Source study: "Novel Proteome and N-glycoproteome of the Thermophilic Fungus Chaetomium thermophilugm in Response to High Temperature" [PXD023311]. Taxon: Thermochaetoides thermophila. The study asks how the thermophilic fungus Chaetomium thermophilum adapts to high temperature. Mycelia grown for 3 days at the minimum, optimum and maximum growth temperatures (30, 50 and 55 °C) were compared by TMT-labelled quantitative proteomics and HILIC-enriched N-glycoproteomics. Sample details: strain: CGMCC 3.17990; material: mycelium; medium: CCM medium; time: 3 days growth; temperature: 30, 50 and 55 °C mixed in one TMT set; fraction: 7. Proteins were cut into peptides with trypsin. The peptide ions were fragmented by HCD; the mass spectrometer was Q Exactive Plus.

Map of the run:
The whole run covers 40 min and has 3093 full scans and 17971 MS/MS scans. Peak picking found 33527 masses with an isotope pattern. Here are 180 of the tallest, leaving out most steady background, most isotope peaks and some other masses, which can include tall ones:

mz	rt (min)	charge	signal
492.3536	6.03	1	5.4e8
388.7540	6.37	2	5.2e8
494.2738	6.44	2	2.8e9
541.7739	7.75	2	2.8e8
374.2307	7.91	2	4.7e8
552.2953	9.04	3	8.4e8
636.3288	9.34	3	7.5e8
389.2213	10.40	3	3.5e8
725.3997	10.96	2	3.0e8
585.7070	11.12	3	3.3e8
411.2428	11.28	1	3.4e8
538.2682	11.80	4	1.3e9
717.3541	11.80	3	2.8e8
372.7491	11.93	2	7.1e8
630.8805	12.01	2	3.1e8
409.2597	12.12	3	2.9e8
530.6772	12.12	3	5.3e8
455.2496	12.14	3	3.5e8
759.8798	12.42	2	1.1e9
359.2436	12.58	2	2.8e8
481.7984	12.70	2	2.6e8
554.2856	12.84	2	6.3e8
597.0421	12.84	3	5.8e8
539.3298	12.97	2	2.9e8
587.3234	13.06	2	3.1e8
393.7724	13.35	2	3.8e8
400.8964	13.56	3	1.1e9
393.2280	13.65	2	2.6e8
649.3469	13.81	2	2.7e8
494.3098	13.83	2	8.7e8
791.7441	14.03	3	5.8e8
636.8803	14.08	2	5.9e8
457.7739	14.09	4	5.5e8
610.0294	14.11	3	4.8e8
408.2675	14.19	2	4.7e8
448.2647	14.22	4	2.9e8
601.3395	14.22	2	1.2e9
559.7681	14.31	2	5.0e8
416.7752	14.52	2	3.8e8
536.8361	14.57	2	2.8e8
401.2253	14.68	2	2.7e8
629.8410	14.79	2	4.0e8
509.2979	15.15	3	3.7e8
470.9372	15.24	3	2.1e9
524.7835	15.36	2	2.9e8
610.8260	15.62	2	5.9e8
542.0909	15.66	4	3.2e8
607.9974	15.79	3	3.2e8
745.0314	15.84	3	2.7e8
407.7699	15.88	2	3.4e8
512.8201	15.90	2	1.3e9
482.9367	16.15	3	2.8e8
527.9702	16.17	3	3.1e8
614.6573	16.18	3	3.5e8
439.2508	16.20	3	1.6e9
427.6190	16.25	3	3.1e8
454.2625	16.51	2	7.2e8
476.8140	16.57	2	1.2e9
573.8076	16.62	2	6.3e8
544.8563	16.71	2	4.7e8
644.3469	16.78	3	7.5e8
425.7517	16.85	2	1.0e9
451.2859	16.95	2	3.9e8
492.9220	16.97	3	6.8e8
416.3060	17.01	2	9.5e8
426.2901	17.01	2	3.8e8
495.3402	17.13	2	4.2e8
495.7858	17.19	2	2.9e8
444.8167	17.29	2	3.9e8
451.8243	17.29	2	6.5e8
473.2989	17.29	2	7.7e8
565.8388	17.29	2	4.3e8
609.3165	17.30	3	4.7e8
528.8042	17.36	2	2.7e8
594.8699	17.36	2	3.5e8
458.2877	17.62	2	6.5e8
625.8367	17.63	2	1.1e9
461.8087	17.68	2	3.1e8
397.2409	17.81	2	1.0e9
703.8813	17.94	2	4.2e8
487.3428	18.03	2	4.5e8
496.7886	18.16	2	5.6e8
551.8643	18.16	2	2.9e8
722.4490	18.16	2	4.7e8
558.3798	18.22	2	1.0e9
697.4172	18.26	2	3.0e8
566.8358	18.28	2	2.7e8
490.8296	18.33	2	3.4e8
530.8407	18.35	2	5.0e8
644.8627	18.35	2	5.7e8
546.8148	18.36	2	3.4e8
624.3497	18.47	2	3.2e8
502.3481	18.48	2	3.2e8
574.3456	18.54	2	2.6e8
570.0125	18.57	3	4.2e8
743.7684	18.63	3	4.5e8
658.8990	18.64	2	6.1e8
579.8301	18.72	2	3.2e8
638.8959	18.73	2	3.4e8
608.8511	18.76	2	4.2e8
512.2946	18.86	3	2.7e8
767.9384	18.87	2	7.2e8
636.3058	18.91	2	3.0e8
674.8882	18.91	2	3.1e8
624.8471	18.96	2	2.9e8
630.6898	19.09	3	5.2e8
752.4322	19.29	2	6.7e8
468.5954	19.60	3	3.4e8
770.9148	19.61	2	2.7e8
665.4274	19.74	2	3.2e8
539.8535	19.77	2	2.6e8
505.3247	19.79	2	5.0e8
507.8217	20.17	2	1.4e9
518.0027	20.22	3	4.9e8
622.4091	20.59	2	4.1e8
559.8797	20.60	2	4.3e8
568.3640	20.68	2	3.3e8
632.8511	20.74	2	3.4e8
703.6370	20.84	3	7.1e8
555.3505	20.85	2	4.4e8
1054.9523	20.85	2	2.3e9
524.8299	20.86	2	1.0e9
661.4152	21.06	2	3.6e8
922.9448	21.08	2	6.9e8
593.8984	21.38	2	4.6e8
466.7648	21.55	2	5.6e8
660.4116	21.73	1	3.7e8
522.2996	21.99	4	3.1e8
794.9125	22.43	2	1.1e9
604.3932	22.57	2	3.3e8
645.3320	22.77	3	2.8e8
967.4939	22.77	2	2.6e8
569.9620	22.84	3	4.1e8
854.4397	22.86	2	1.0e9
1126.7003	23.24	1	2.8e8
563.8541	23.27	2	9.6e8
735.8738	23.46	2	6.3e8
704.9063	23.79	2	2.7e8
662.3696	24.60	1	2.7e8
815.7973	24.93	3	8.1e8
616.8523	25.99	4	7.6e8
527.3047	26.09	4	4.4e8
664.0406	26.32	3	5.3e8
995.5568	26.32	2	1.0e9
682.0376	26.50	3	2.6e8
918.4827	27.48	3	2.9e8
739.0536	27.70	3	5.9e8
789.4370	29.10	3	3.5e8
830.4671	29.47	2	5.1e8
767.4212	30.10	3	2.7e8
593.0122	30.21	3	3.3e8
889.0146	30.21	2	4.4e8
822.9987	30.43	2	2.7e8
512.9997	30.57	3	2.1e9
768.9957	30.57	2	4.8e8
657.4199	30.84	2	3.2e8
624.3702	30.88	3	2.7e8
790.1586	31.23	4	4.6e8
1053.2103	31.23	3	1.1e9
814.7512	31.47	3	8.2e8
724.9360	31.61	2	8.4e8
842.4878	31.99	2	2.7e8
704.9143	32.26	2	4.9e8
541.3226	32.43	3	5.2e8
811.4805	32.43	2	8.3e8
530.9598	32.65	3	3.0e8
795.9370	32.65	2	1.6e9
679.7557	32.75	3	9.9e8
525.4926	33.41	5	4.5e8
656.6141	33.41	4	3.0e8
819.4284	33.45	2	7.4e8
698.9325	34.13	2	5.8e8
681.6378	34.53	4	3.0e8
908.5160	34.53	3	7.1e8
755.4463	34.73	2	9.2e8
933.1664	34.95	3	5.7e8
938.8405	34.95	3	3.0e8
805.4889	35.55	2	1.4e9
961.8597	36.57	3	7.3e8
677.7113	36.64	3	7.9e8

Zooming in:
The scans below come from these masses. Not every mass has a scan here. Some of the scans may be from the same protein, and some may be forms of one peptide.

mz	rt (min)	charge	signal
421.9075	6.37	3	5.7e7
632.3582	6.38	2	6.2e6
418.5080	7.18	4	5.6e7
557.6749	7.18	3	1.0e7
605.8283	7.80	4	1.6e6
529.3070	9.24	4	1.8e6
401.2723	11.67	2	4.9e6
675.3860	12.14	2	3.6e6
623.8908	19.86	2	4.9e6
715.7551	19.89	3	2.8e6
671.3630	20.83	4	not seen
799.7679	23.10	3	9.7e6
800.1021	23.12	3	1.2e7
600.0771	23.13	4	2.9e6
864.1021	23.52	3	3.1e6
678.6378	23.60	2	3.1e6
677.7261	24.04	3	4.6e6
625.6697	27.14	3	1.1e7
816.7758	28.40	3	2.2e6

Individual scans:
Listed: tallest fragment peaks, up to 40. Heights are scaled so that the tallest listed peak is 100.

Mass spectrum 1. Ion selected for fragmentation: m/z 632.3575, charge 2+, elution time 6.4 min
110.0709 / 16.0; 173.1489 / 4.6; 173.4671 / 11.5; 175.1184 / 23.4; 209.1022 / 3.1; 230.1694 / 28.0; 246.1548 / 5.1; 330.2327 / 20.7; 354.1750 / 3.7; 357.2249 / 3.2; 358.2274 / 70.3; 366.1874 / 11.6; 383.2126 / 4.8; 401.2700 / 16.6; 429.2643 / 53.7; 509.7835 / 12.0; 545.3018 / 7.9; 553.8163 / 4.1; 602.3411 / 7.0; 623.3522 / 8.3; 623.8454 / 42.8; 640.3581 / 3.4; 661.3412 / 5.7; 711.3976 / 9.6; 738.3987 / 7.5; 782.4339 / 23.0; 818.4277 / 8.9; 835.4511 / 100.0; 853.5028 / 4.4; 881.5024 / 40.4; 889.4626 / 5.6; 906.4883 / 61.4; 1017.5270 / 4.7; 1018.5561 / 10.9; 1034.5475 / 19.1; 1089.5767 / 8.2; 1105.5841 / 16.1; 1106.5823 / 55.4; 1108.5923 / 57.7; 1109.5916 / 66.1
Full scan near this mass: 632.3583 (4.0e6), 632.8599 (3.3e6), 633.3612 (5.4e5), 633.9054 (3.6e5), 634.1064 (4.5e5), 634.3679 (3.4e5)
Rank 1: (tmt)-QAPGGAAVHAR, probability 99%
Assigned peaks: 835.4511 (y9) | 358.2274 (b1) | 906.4883 (y10) | 429.2643 (b2) | 623.8454 (parent-NH3++) | 881.5024 (b8) | 230.1694 (cleaved tag) | 175.1184 (y1) | 782.4339 (b7) | 330.2327 (a1) | 401.2700 (a2) | 110.0709 (imm H) | 509.7835 (b9++) | 366.1874 (y3-NH3) | 1018.5561 (b9) | 711.3976 (b6) | 818.4277 (y9-NH3) | 623.3522 (parent-H2O++) | 545.3018 (b10++) | 738.3987 (y8) | 889.4626 (y10-NH3) | 246.1548 (y2) | 383.2126 (y3) | 853.5028 (a8) | 354.1750 (int. PGGAA) | 640.3581 (b5) | 209.1022 (int. HA)

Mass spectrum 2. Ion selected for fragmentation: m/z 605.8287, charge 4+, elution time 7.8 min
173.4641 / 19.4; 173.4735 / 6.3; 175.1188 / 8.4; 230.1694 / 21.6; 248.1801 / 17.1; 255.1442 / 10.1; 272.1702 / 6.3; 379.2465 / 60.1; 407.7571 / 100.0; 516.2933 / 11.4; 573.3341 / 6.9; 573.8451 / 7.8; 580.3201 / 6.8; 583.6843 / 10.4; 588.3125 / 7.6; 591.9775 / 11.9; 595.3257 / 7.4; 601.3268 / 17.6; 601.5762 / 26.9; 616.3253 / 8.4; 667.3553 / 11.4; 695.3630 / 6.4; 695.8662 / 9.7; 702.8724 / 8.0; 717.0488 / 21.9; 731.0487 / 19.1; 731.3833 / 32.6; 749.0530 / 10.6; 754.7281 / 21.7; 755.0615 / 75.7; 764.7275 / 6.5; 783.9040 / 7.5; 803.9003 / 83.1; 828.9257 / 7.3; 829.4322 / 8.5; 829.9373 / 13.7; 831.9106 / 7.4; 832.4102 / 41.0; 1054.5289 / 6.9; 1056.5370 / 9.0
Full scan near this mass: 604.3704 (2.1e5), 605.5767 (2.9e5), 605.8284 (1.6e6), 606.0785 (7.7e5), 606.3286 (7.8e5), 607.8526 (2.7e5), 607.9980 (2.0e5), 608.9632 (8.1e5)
Rank 1: (tmt)-GK(tmt)EEEASGSASD(cam)AGK(tmt)PR, probability 30%
Assigned peaks: 379.2465 (y5++) | 832.4102 (b12++) | 601.5762 (parent-NH3++++) | 717.0488 (b15+++) | 230.1694 (cleaved tag) | 601.3268 (parent-H2O++++) | 667.3553 (b9++) | 516.2933 (b5++) | 255.1442 (y2-NH3) | 695.8662 (y12++ isotope) | 175.1188 (y1) | 616.3253 (y10++) | 702.8724 (b10++) | 595.3257 (b7++) | 695.3630 (y12++) | 272.1702 (y2)

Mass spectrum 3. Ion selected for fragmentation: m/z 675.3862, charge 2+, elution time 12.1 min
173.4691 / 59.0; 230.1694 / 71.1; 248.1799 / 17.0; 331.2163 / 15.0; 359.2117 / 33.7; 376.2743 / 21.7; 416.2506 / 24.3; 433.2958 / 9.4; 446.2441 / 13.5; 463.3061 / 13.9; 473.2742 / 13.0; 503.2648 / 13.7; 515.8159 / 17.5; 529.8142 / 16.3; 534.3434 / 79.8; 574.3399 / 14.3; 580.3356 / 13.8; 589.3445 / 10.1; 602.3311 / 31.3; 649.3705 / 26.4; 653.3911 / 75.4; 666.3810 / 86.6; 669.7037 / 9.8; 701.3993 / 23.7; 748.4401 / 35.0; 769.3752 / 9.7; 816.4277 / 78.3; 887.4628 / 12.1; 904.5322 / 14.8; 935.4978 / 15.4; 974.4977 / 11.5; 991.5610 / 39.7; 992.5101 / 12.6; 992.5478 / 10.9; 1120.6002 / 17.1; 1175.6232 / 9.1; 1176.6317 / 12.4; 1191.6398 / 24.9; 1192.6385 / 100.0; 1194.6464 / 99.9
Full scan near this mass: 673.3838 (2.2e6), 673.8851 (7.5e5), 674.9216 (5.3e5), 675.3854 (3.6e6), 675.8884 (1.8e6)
Rank 1: (tmt)-ESGVVDASK(tmt), probability 99%
Assigned peaks: 666.3810 (parent-H2O++) | 534.3434 (y3) | 816.4277 (b6) | 230.1694 (cleaved tag) | 991.5610 (y8) | 748.4401 (y5) | 359.2117 (b1) | 602.3311 (b4) | 649.3705 (y4) | 701.3993 (b5) | 376.2743 (y1) | 331.2163 (a1) | 904.5322 (y7) | 574.3399 (a4) | 463.3061 (y2) | 503.2648 (b3) | 446.2441 (b2) | 887.4628 (b7) | 974.4977 (b8)

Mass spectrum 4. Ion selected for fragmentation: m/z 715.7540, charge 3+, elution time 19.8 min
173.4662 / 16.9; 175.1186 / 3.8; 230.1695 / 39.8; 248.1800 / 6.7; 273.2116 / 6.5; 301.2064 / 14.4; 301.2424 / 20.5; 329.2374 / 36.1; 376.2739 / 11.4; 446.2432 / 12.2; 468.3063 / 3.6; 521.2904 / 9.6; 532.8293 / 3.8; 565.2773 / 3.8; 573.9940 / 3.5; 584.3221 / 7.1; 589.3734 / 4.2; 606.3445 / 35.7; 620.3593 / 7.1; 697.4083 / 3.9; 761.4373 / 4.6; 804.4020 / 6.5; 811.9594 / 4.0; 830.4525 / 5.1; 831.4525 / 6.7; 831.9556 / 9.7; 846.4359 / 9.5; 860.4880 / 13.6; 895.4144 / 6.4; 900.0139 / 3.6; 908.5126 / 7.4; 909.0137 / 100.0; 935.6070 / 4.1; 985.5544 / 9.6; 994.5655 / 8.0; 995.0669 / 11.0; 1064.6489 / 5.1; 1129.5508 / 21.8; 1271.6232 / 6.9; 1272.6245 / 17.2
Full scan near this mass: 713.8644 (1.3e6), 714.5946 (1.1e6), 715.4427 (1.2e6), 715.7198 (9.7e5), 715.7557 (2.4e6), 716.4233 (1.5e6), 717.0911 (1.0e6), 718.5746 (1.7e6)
Rank 1: (tmt)-VPPTQSEIEAMK(tmt)K(tmt), probability 99%
Assigned peaks: 909.0137 (y12++) | 230.1695 (cleaved tag) | 329.2374 (b1) | 606.3445 (y12+++) | 301.2424 (a1) | 860.4880 (y11++) | 376.2739 (y1) | 1064.6489 (y5) | 761.4373 (y9++) | 589.3734 (y6++) | 935.6070 (y4) | 811.9594 (y10++) | 697.4083 (y8++) | 532.8293 (y5++) | 900.0139 (y12-H2O++) | 468.3063 (y4++) | 573.9940 (y11+++)

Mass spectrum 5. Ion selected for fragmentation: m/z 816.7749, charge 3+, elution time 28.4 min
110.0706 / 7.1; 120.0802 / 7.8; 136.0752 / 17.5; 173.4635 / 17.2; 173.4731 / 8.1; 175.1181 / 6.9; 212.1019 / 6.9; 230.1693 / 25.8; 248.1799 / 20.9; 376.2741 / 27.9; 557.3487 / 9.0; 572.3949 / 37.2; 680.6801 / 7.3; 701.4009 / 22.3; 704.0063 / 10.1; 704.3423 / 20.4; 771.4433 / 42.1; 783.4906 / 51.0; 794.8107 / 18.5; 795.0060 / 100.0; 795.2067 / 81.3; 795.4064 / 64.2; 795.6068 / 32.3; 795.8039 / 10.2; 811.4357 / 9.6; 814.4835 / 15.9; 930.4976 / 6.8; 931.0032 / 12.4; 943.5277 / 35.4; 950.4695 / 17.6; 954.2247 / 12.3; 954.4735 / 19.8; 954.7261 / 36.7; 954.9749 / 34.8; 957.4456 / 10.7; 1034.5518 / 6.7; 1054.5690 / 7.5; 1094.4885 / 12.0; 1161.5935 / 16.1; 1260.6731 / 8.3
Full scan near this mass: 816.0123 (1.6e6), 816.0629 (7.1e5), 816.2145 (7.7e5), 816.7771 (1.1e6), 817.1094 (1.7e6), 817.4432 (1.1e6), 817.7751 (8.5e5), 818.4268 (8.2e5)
Rank 1: (tmt)-TLEQLEW(diox)VYNQPNPVK(tmt), probability 90%
Assigned peaks: 783.4906 (y5) | 572.3949 (y3) | 943.5277 (b6) | 376.2741 (y1) | 230.1693 (cleaved tag) | 701.4009 (b4) | 136.0752 (imm Y) | 1161.5935 (b7) | 814.4835 (b5) | 1260.6731 (b8)

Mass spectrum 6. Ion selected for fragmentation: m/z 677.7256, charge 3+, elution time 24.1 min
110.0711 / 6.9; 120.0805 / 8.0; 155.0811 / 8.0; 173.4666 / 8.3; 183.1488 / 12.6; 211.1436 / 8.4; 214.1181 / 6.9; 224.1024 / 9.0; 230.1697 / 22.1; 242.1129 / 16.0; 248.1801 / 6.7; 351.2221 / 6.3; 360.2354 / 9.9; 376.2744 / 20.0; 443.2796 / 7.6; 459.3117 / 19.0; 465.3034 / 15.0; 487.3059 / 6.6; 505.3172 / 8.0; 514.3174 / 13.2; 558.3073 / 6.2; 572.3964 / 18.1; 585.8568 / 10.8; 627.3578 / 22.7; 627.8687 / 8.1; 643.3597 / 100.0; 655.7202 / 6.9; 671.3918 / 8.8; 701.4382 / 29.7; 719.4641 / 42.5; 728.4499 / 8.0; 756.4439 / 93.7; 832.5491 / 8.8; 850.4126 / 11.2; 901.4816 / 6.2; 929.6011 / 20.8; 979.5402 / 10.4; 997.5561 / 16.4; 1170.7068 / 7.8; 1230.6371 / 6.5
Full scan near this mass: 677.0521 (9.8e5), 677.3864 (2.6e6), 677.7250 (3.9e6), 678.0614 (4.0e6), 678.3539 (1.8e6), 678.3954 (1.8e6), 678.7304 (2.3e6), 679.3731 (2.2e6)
Rank 1: (tmt)-EAQITETIDVPVEK(tmt) at M+1, probability 80%
Assigned peaks: 701.4382 (y4) | 230.1697 (cleaved tag) | 376.2744 (y1) | 671.3918 (b4) | 505.3172 (y2) | 487.3059 (y2-H2O) | 1230.6371 (b9) | 351.2221 (y4++) | 558.3073 (b3) | 901.4816 (b6)

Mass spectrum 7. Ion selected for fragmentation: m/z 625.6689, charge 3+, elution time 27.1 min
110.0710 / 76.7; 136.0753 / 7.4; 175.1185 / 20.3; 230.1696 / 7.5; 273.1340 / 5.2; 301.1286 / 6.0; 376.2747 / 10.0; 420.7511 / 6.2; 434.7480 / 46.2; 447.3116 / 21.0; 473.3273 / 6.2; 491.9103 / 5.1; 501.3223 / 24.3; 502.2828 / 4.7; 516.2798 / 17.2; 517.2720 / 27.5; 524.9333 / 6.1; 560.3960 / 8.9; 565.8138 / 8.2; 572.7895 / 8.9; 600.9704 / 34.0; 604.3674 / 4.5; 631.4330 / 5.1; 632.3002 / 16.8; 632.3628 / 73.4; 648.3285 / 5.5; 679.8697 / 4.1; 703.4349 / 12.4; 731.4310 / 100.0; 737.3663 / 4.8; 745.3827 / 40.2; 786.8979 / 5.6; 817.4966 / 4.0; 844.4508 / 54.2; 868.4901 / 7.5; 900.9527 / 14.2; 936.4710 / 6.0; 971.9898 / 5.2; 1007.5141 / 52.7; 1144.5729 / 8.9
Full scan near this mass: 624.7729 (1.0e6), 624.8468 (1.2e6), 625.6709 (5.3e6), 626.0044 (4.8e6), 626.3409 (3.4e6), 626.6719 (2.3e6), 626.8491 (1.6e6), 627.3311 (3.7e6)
Rank 1: (tmt)-TGIMVHYVIDQVDR, probability 99%
Assigned peaks: 731.4310 (b5) | 110.0710 (imm H) | 632.3628 (b4) | 844.4508 (y7) | 1007.5141 (y8) | 434.7480 (b6++) | 745.3827 (y6) | 517.2720 (y4) | 501.3223 (b3) | 175.1185 (y1) | 516.2798 (b7++) | 632.3002 (y5) | 703.4349 (a5) | 572.7895 (y9++) | 1144.5729 (y9) | 565.8138 (b8++) | 230.1696 (cleaved tag) | 868.4901 (b6) | 136.0753 (imm Y) | 473.3273 (a3) | 301.1286 (int. HY) | 273.1340 (int. HY-CO) | 604.3674 (a4) | 679.8697 (b10++)

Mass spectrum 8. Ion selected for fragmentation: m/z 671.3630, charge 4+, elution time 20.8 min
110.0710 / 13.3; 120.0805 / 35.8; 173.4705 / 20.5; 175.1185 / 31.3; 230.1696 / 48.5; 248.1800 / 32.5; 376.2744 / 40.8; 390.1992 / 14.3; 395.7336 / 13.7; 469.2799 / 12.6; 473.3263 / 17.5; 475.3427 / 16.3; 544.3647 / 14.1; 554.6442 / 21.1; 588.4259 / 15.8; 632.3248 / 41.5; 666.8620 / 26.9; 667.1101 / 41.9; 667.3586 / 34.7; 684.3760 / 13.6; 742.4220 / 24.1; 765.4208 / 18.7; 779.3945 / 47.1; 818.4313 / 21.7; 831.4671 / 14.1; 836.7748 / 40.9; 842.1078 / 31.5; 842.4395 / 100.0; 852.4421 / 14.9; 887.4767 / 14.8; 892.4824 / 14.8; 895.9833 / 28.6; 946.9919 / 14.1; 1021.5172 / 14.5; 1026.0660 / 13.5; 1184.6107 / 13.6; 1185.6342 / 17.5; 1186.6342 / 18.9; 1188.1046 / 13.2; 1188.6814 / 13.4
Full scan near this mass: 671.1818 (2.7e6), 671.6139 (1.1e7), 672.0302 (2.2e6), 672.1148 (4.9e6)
Rank 1: (tmt)-C(cam)LEFIEQEK(tmt)QEEK(tmt)ER, probability 99%
Assigned peaks: 230.1696 (cleaved tag) | 779.3945 (b4) | 667.1101 (parent-NH3++++) | 632.3248 (b3) | 836.7748 (b14+++) | 120.0805 (imm F) | 667.3586 (parent-NH3++++ isotope) | 175.1185 (y1) | 895.9833 (y10++) | 666.8620 (parent-H2O++++) | 554.6442 (y9+++) | 887.4767 (y10-NH3++) | 892.4824 (b5) | 1021.5172 (b6) | 390.1992 (b1) | 946.9919 (b11++) | 831.4671 (y9++) | 395.7336 (y4++) | 684.3760 (y12+++) | 1026.0660 (y12++)

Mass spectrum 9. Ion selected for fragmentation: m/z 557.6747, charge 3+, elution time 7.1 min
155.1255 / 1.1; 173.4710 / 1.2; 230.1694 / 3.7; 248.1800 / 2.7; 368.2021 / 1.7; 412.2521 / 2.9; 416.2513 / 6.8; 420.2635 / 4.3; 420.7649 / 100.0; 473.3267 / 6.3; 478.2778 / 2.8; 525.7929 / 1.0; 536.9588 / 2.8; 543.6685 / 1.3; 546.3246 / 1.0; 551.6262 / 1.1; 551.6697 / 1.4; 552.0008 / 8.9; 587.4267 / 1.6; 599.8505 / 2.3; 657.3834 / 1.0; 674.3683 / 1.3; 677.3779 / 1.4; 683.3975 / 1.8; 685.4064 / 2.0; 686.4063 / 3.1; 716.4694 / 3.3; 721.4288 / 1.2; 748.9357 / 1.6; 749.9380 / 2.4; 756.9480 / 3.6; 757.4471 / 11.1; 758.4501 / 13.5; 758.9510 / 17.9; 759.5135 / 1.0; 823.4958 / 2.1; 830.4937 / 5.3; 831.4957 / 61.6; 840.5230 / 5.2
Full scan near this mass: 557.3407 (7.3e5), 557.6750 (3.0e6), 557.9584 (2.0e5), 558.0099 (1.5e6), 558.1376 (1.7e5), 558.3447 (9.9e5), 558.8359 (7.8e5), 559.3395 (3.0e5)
Rank 1: (tmt)-K(tmt)EDPNRPK(tmt), probability 98%
Assigned peaks: 420.7649 (y5++) | 831.4957 (b3) | 552.0008 (parent-NH3+++) | 416.2513 (b3++) | 473.3267 (y2) | 840.5230 (y5) | 230.1694 (cleaved tag) | 716.4694 (b2) | 412.2521 (y5-NH3++) | 478.2778 (y6++) | 599.8505 (b6++) | 823.4958 (y5-NH3) | 368.2021 (int. PNR) | 587.4267 (b1) | 551.6697 (parent-H2O+++)

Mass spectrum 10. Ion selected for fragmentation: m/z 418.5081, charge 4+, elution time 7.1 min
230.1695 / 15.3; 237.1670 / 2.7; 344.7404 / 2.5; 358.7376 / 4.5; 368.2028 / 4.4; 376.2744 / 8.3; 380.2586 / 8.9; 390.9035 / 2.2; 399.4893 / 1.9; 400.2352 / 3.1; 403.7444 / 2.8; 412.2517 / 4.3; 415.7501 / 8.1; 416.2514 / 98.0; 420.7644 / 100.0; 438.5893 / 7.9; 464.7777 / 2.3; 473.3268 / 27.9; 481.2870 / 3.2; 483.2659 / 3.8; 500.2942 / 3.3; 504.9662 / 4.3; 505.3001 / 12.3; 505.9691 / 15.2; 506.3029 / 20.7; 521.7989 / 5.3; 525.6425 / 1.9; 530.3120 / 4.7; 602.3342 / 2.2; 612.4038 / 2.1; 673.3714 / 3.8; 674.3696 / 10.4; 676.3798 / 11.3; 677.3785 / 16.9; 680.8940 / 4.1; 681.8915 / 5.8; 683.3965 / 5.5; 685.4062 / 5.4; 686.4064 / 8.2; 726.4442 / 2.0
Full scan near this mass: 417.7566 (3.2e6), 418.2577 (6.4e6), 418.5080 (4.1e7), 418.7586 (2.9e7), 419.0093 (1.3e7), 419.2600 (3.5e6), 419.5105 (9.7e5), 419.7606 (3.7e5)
Same neutral mass as scan 9, at another charge and at about the same time. Recurring here: that scan's b3++, y2 and y5++.
Rank 1: (tmt)-K(tmt)EDPNRPK(tmt), probability 99%
Assigned peaks: 420.7644 (y5++) | 416.2514 (b3++) | 473.3268 (y2) | 230.1695 (cleaved tag) | 376.2744 (y1) | 521.7989 (b5++) | 358.7376 (b2++) | 368.2028 (int. PNR) | 412.2517 (y5-NH3++) | 400.2352 (b6+++) | 237.1670 (y2++) | 464.7777 (b4++) | 612.4038 (y3-NH3) | 726.4442 (y4-NH3)

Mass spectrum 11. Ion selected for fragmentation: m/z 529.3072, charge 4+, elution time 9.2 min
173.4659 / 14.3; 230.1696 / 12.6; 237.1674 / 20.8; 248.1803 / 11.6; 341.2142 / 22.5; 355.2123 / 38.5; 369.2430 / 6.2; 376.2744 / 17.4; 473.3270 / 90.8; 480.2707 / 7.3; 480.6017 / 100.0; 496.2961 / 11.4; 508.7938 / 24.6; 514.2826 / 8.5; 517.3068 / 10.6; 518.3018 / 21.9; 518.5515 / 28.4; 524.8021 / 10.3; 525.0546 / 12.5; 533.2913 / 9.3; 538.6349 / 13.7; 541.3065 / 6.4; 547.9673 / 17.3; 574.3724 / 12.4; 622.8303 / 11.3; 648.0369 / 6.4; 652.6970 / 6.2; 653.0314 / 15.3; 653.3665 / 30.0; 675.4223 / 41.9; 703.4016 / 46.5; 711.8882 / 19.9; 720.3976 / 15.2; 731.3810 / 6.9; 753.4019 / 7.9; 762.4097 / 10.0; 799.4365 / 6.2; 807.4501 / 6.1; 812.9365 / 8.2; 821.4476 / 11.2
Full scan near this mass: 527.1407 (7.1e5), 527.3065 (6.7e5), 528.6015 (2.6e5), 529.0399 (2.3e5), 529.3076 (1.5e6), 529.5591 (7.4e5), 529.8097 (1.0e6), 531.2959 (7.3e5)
Rank 1: (tmt)-RPPEPARPPPDTTPK(tmt), probability 90%
Assigned peaks: 480.6017 (b11+++) | 473.3270 (y2) | 703.4016 (y11++) | 675.4223 (y4) | 355.2123 (b4++) | 508.7938 (b7-NH3++) | 237.1674 (y2++) | 711.8882 (b11-NH3++) | 376.2744 (y1) | 547.9673 (b13+++) | 720.3976 (b11++) | 230.1696 (cleaved tag) | 525.0546 (parent-NH3++++) | 574.3724 (y3) | 821.4476 (b13++) | 517.3068 (b7++) | 524.8021 (parent-H2O++++) | 762.4097 (b12-NH3++) | 514.2826 (b12+++) | 812.9365 (b13-NH3++) | 541.3065 (y8++) | 807.4501 (y13-H2O++)

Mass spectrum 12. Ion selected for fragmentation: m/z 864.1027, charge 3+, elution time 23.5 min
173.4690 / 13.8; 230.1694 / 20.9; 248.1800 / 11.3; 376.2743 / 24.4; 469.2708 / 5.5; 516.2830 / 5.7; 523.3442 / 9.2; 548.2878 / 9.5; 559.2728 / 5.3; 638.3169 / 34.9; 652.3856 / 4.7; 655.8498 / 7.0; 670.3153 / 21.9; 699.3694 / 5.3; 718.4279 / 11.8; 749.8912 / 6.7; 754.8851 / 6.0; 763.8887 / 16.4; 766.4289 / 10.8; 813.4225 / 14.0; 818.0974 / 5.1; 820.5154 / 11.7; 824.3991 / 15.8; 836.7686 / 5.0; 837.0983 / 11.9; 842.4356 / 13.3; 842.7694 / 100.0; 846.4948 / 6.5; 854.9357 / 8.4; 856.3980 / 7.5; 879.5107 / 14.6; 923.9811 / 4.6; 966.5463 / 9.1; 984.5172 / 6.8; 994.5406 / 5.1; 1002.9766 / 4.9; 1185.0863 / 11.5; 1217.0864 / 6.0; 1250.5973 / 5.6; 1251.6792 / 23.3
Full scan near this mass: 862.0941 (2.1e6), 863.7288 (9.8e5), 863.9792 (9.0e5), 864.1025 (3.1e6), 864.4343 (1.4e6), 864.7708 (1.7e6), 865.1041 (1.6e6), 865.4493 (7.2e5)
Rank 1: (tmt)-M(ox)MDK(tmt)DEN(deam)GSLDINEFK(tmt), probability 65%; (tmt)-MM(ox)DK(tmt)DEN(deam)GSLDINEFK(tmt), probability 30%
Assigned peaks (first sequence): 842.7694 (parent-CH4SO+++) | 376.2743 (y1) | 1251.6792 (y9) | 670.3153 (b7++) | 230.1694 (cleaved tag) | 879.5107 (y5) | 766.4289 (y4) | 548.2878 (b5++) | 523.3442 (y2) | 856.3980 (b11++) | 984.5172 (y13++) | 559.2728 (b3-CH4SO) | 994.5406 (y6) | 652.3856 (y3)

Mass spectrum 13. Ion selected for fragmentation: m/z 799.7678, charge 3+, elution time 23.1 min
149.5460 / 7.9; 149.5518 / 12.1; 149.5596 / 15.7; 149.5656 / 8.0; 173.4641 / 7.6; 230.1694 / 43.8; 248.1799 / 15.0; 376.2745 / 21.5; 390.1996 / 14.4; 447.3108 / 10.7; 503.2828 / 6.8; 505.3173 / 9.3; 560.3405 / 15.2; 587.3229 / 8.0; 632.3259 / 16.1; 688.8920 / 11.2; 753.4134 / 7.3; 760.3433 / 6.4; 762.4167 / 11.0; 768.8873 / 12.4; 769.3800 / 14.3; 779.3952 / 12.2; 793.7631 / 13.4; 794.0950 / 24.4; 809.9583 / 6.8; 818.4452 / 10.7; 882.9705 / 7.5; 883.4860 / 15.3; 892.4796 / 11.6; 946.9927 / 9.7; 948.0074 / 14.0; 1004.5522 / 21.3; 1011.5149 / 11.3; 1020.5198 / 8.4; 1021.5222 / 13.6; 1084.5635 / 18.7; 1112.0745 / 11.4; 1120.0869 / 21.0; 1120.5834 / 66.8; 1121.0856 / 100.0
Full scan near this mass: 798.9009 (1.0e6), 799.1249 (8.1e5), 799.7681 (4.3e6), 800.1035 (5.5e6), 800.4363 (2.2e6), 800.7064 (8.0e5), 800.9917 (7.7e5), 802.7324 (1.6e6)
Compared with scan 8, the neutral mass is about 285.14 Da lighter. Recurring here: that scan's b1, b3, b4, b5, b6 and b11++. Moved by the same mass, divided by the ion's charge: scan 8's y9++ to 688.8920 (y7++ here), y10++ to 753.4134 (y8++ here), y12++ to 883.4860 (y10++ here).
Rank 1: (tmt)-C(cam)LEFIEQEK(tmt)QEEK(tmt), probability 99%
Assigned peaks: 230.1694 (cleaved tag) | 794.0950 (parent-NH3+++) | 376.2745 (y1) | 1004.5522 (y12++) | 632.3259 (b3) | 883.4860 (y10++) | 560.3405 (y5++) | 390.1996 (b1) | 948.0074 (y11++) | 1021.5222 (b6) | 793.7631 (parent-H2O+++) | 779.3952 (b4) | 892.4796 (b5) | 1011.5149 (b12++) | 688.8920 (y7++) | 762.4167 (y4) | 818.4452 (b9++) | 946.9927 (b11++) | 505.3173 (y2) | 753.4134 (y8++) | 503.2828 (b2) | 809.9583 (y9++)

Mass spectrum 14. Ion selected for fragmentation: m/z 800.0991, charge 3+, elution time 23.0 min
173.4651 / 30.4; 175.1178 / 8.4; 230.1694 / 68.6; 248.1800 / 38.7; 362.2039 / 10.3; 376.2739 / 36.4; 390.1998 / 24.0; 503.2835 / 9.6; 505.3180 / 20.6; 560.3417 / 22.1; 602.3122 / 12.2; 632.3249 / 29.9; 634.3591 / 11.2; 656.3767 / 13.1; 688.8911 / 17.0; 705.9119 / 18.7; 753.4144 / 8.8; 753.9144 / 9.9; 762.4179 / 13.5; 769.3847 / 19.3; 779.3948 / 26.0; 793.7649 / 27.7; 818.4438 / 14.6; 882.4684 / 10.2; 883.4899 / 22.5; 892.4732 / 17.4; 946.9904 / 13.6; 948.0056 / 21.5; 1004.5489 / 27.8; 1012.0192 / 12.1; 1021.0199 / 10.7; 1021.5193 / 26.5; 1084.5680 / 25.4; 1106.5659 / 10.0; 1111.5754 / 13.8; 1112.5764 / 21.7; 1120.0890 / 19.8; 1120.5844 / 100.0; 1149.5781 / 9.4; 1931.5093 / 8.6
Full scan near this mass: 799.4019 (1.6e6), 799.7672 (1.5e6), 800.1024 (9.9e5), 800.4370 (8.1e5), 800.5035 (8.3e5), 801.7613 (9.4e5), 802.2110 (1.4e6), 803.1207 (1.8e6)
Rank 1: (tmt)-C(cam)LEFIEQEK(tmt)QEEK(tmt) at M+1, probability 99%
Assigned peaks: 230.1694 (cleaved tag) | 376.2739 (y1) | 632.3249 (b3) | 1004.5489 (y12++) | 793.7649 (parent-H2O+++) | 1021.5193 (b6) | 779.3948 (b4) | 390.1998 (b1) | 883.4899 (y10++) | 560.3417 (y5++) | 948.0056 (y11++) | 505.3180 (y2) | 892.4732 (b5) | 688.8911 (y7++) | 818.4438 (b9++) | 946.9904 (b11++) | 762.4179 (y4) | 634.3591 (y3) | 362.2039 (a1) | 882.4684 (b10++) | 753.9144 (y8++ isotope) | 503.2835 (b2) | 1149.5781 (b7) | 753.4144 (y8++)

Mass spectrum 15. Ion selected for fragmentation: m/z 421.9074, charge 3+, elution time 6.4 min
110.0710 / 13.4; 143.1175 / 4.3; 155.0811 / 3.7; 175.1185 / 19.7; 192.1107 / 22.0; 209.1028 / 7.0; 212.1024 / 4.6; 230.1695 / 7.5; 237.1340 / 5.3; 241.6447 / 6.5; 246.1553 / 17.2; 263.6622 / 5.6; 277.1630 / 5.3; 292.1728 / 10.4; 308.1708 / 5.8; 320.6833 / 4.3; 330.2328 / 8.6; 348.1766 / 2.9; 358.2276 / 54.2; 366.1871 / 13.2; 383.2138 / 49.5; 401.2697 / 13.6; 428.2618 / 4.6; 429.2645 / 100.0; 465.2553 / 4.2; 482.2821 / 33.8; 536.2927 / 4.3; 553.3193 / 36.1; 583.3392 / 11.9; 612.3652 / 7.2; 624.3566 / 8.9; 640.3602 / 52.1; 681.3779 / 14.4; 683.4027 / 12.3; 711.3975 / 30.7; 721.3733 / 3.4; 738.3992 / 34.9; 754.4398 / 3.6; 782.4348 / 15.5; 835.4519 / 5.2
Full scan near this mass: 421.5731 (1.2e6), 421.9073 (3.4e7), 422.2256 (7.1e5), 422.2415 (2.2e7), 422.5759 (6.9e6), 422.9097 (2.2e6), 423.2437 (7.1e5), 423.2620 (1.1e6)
The same neutral mass as scan 1, in a different charge state and at about the same time. The peaks in common include that scan's b5, b6, b7, y1, y2, y3, y8 and y9.
Rank 1: (tmt)-QAPGGAAVHAR, probability 99%
Assigned peaks: 429.2645 (b2) | 358.2276 (b1) | 640.3602 (b5) | 383.2138 (y3) | 553.3193 (y5) | 738.3992 (y8) | 482.2821 (y4) | 711.3975 (b6) | 192.1107 (y3++) | 175.1185 (y1) | 246.1553 (y2) | 782.4348 (b7) | 681.3779 (y7) | 401.2697 (a2) | 110.0710 (imm H) | 366.1871 (y3-NH3) | 683.4027 (a6) | 583.3392 (b4) | 624.3566 (y6) | 330.2328 (a1) | 230.1695 (cleaved tag) | 612.3652 (a5) | 209.1028 (int. HA) | 241.6447 (y4++) | 308.1708 (int. AVH) | 277.1630 (y5++) | 237.1340 (int. VH) | 835.4519 (y9) | 212.1024 (int. PGG) | 536.2927 (y5-NH3) | 465.2553 (y4-NH3) | 155.0811 (int. PG) | 754.4398 (a7) | 721.3733 (y8-NH3)

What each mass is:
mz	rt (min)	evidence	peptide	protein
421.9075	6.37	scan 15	(tmt)-QAPGGAAVHAR	Putative SCP160 protein (G0S906)
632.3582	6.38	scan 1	(tmt)-QAPGGAAVHAR	Putative SCP160 protein (G0S906)
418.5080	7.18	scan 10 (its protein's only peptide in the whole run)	(tmt)-K(tmt)EDPNRPK(tmt)	Putative mitochondrial carrier protein (G0S028) (rests on one peptide)
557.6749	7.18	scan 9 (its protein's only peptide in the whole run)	(tmt)-K(tmt)EDPNRPK(tmt)	Putative mitochondrial carrier protein (G0S028) (rests on one peptide)
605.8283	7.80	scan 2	(tmt)-GK(tmt)EEEASGSASD(cam)AGK(tmt)PR (only a guess)	Putative SCP160 protein (G0S906), if the peptide is right
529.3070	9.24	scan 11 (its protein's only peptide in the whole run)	(tmt)-RPPEPARPPPDTTPK(tmt)	cyclin-dependent kinase (G0S7Q5) (rests on one peptide)
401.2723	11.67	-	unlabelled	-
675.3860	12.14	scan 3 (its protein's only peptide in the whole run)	(tmt)-ESGVVDASK(tmt)	Putative nuclear fusion protein (G0SDV8) (rests on one peptide)
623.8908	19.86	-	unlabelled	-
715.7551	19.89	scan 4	(tmt)-VPPTQSEIEAMK(tmt)K(tmt)	Putative SCP160 protein (G0S906)
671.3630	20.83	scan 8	(tmt)-C(cam)LEFIEQEK(tmt)QEEK(tmt)ER	Putative SCP160 protein (G0S906)
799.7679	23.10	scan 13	(tmt)-C(cam)LEFIEQEK(tmt)QEEK(tmt)	Putative SCP160 protein (G0S906)
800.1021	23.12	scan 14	(tmt)-C(cam)LEFIEQEK(tmt)QEEK(tmt) at M+1	Putative SCP160 protein (G0S906)
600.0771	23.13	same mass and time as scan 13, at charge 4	(tmt)-C(cam)LEFIEQEK(tmt)QEEK(tmt)	Putative SCP160 protein (G0S906)
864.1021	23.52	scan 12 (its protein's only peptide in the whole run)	(tmt)-M(ox)MDK(tmt)DEN(deam)GSLDINEFK(tmt) (site uncertain)	Calcium-binding protein NCS-1 (G0S3P8) (rests on one peptide)
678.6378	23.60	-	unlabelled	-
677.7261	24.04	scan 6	(tmt)-EAQITETIDVPVEK(tmt) at M+1 (uncertain)	Putative SCP160 protein (G0S906), if the peptide is right
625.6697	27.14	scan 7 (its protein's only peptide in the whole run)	(tmt)-TGIMVHYVIDQVDR	Phosphoribosylglycinamide formyltransferase (G0SH82) (rests on one peptide)
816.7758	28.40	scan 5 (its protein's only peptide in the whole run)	(tmt)-TLEQLEW(diox)VYNQPNPVK(tmt)	Lactose permease-like protein (G0SC27) (rests on one peptide)

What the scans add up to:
- Scans 1, 4, 8, 13, 14 and 15: 4 peptides of Putative SCP160 protein (CTHT_0044100, G0S906, Chaetomium thermophilum). These scans cover residues 463-473, 596-608 and 685-699 of its 1279 residues. Scans 2 and 6 may belong here too.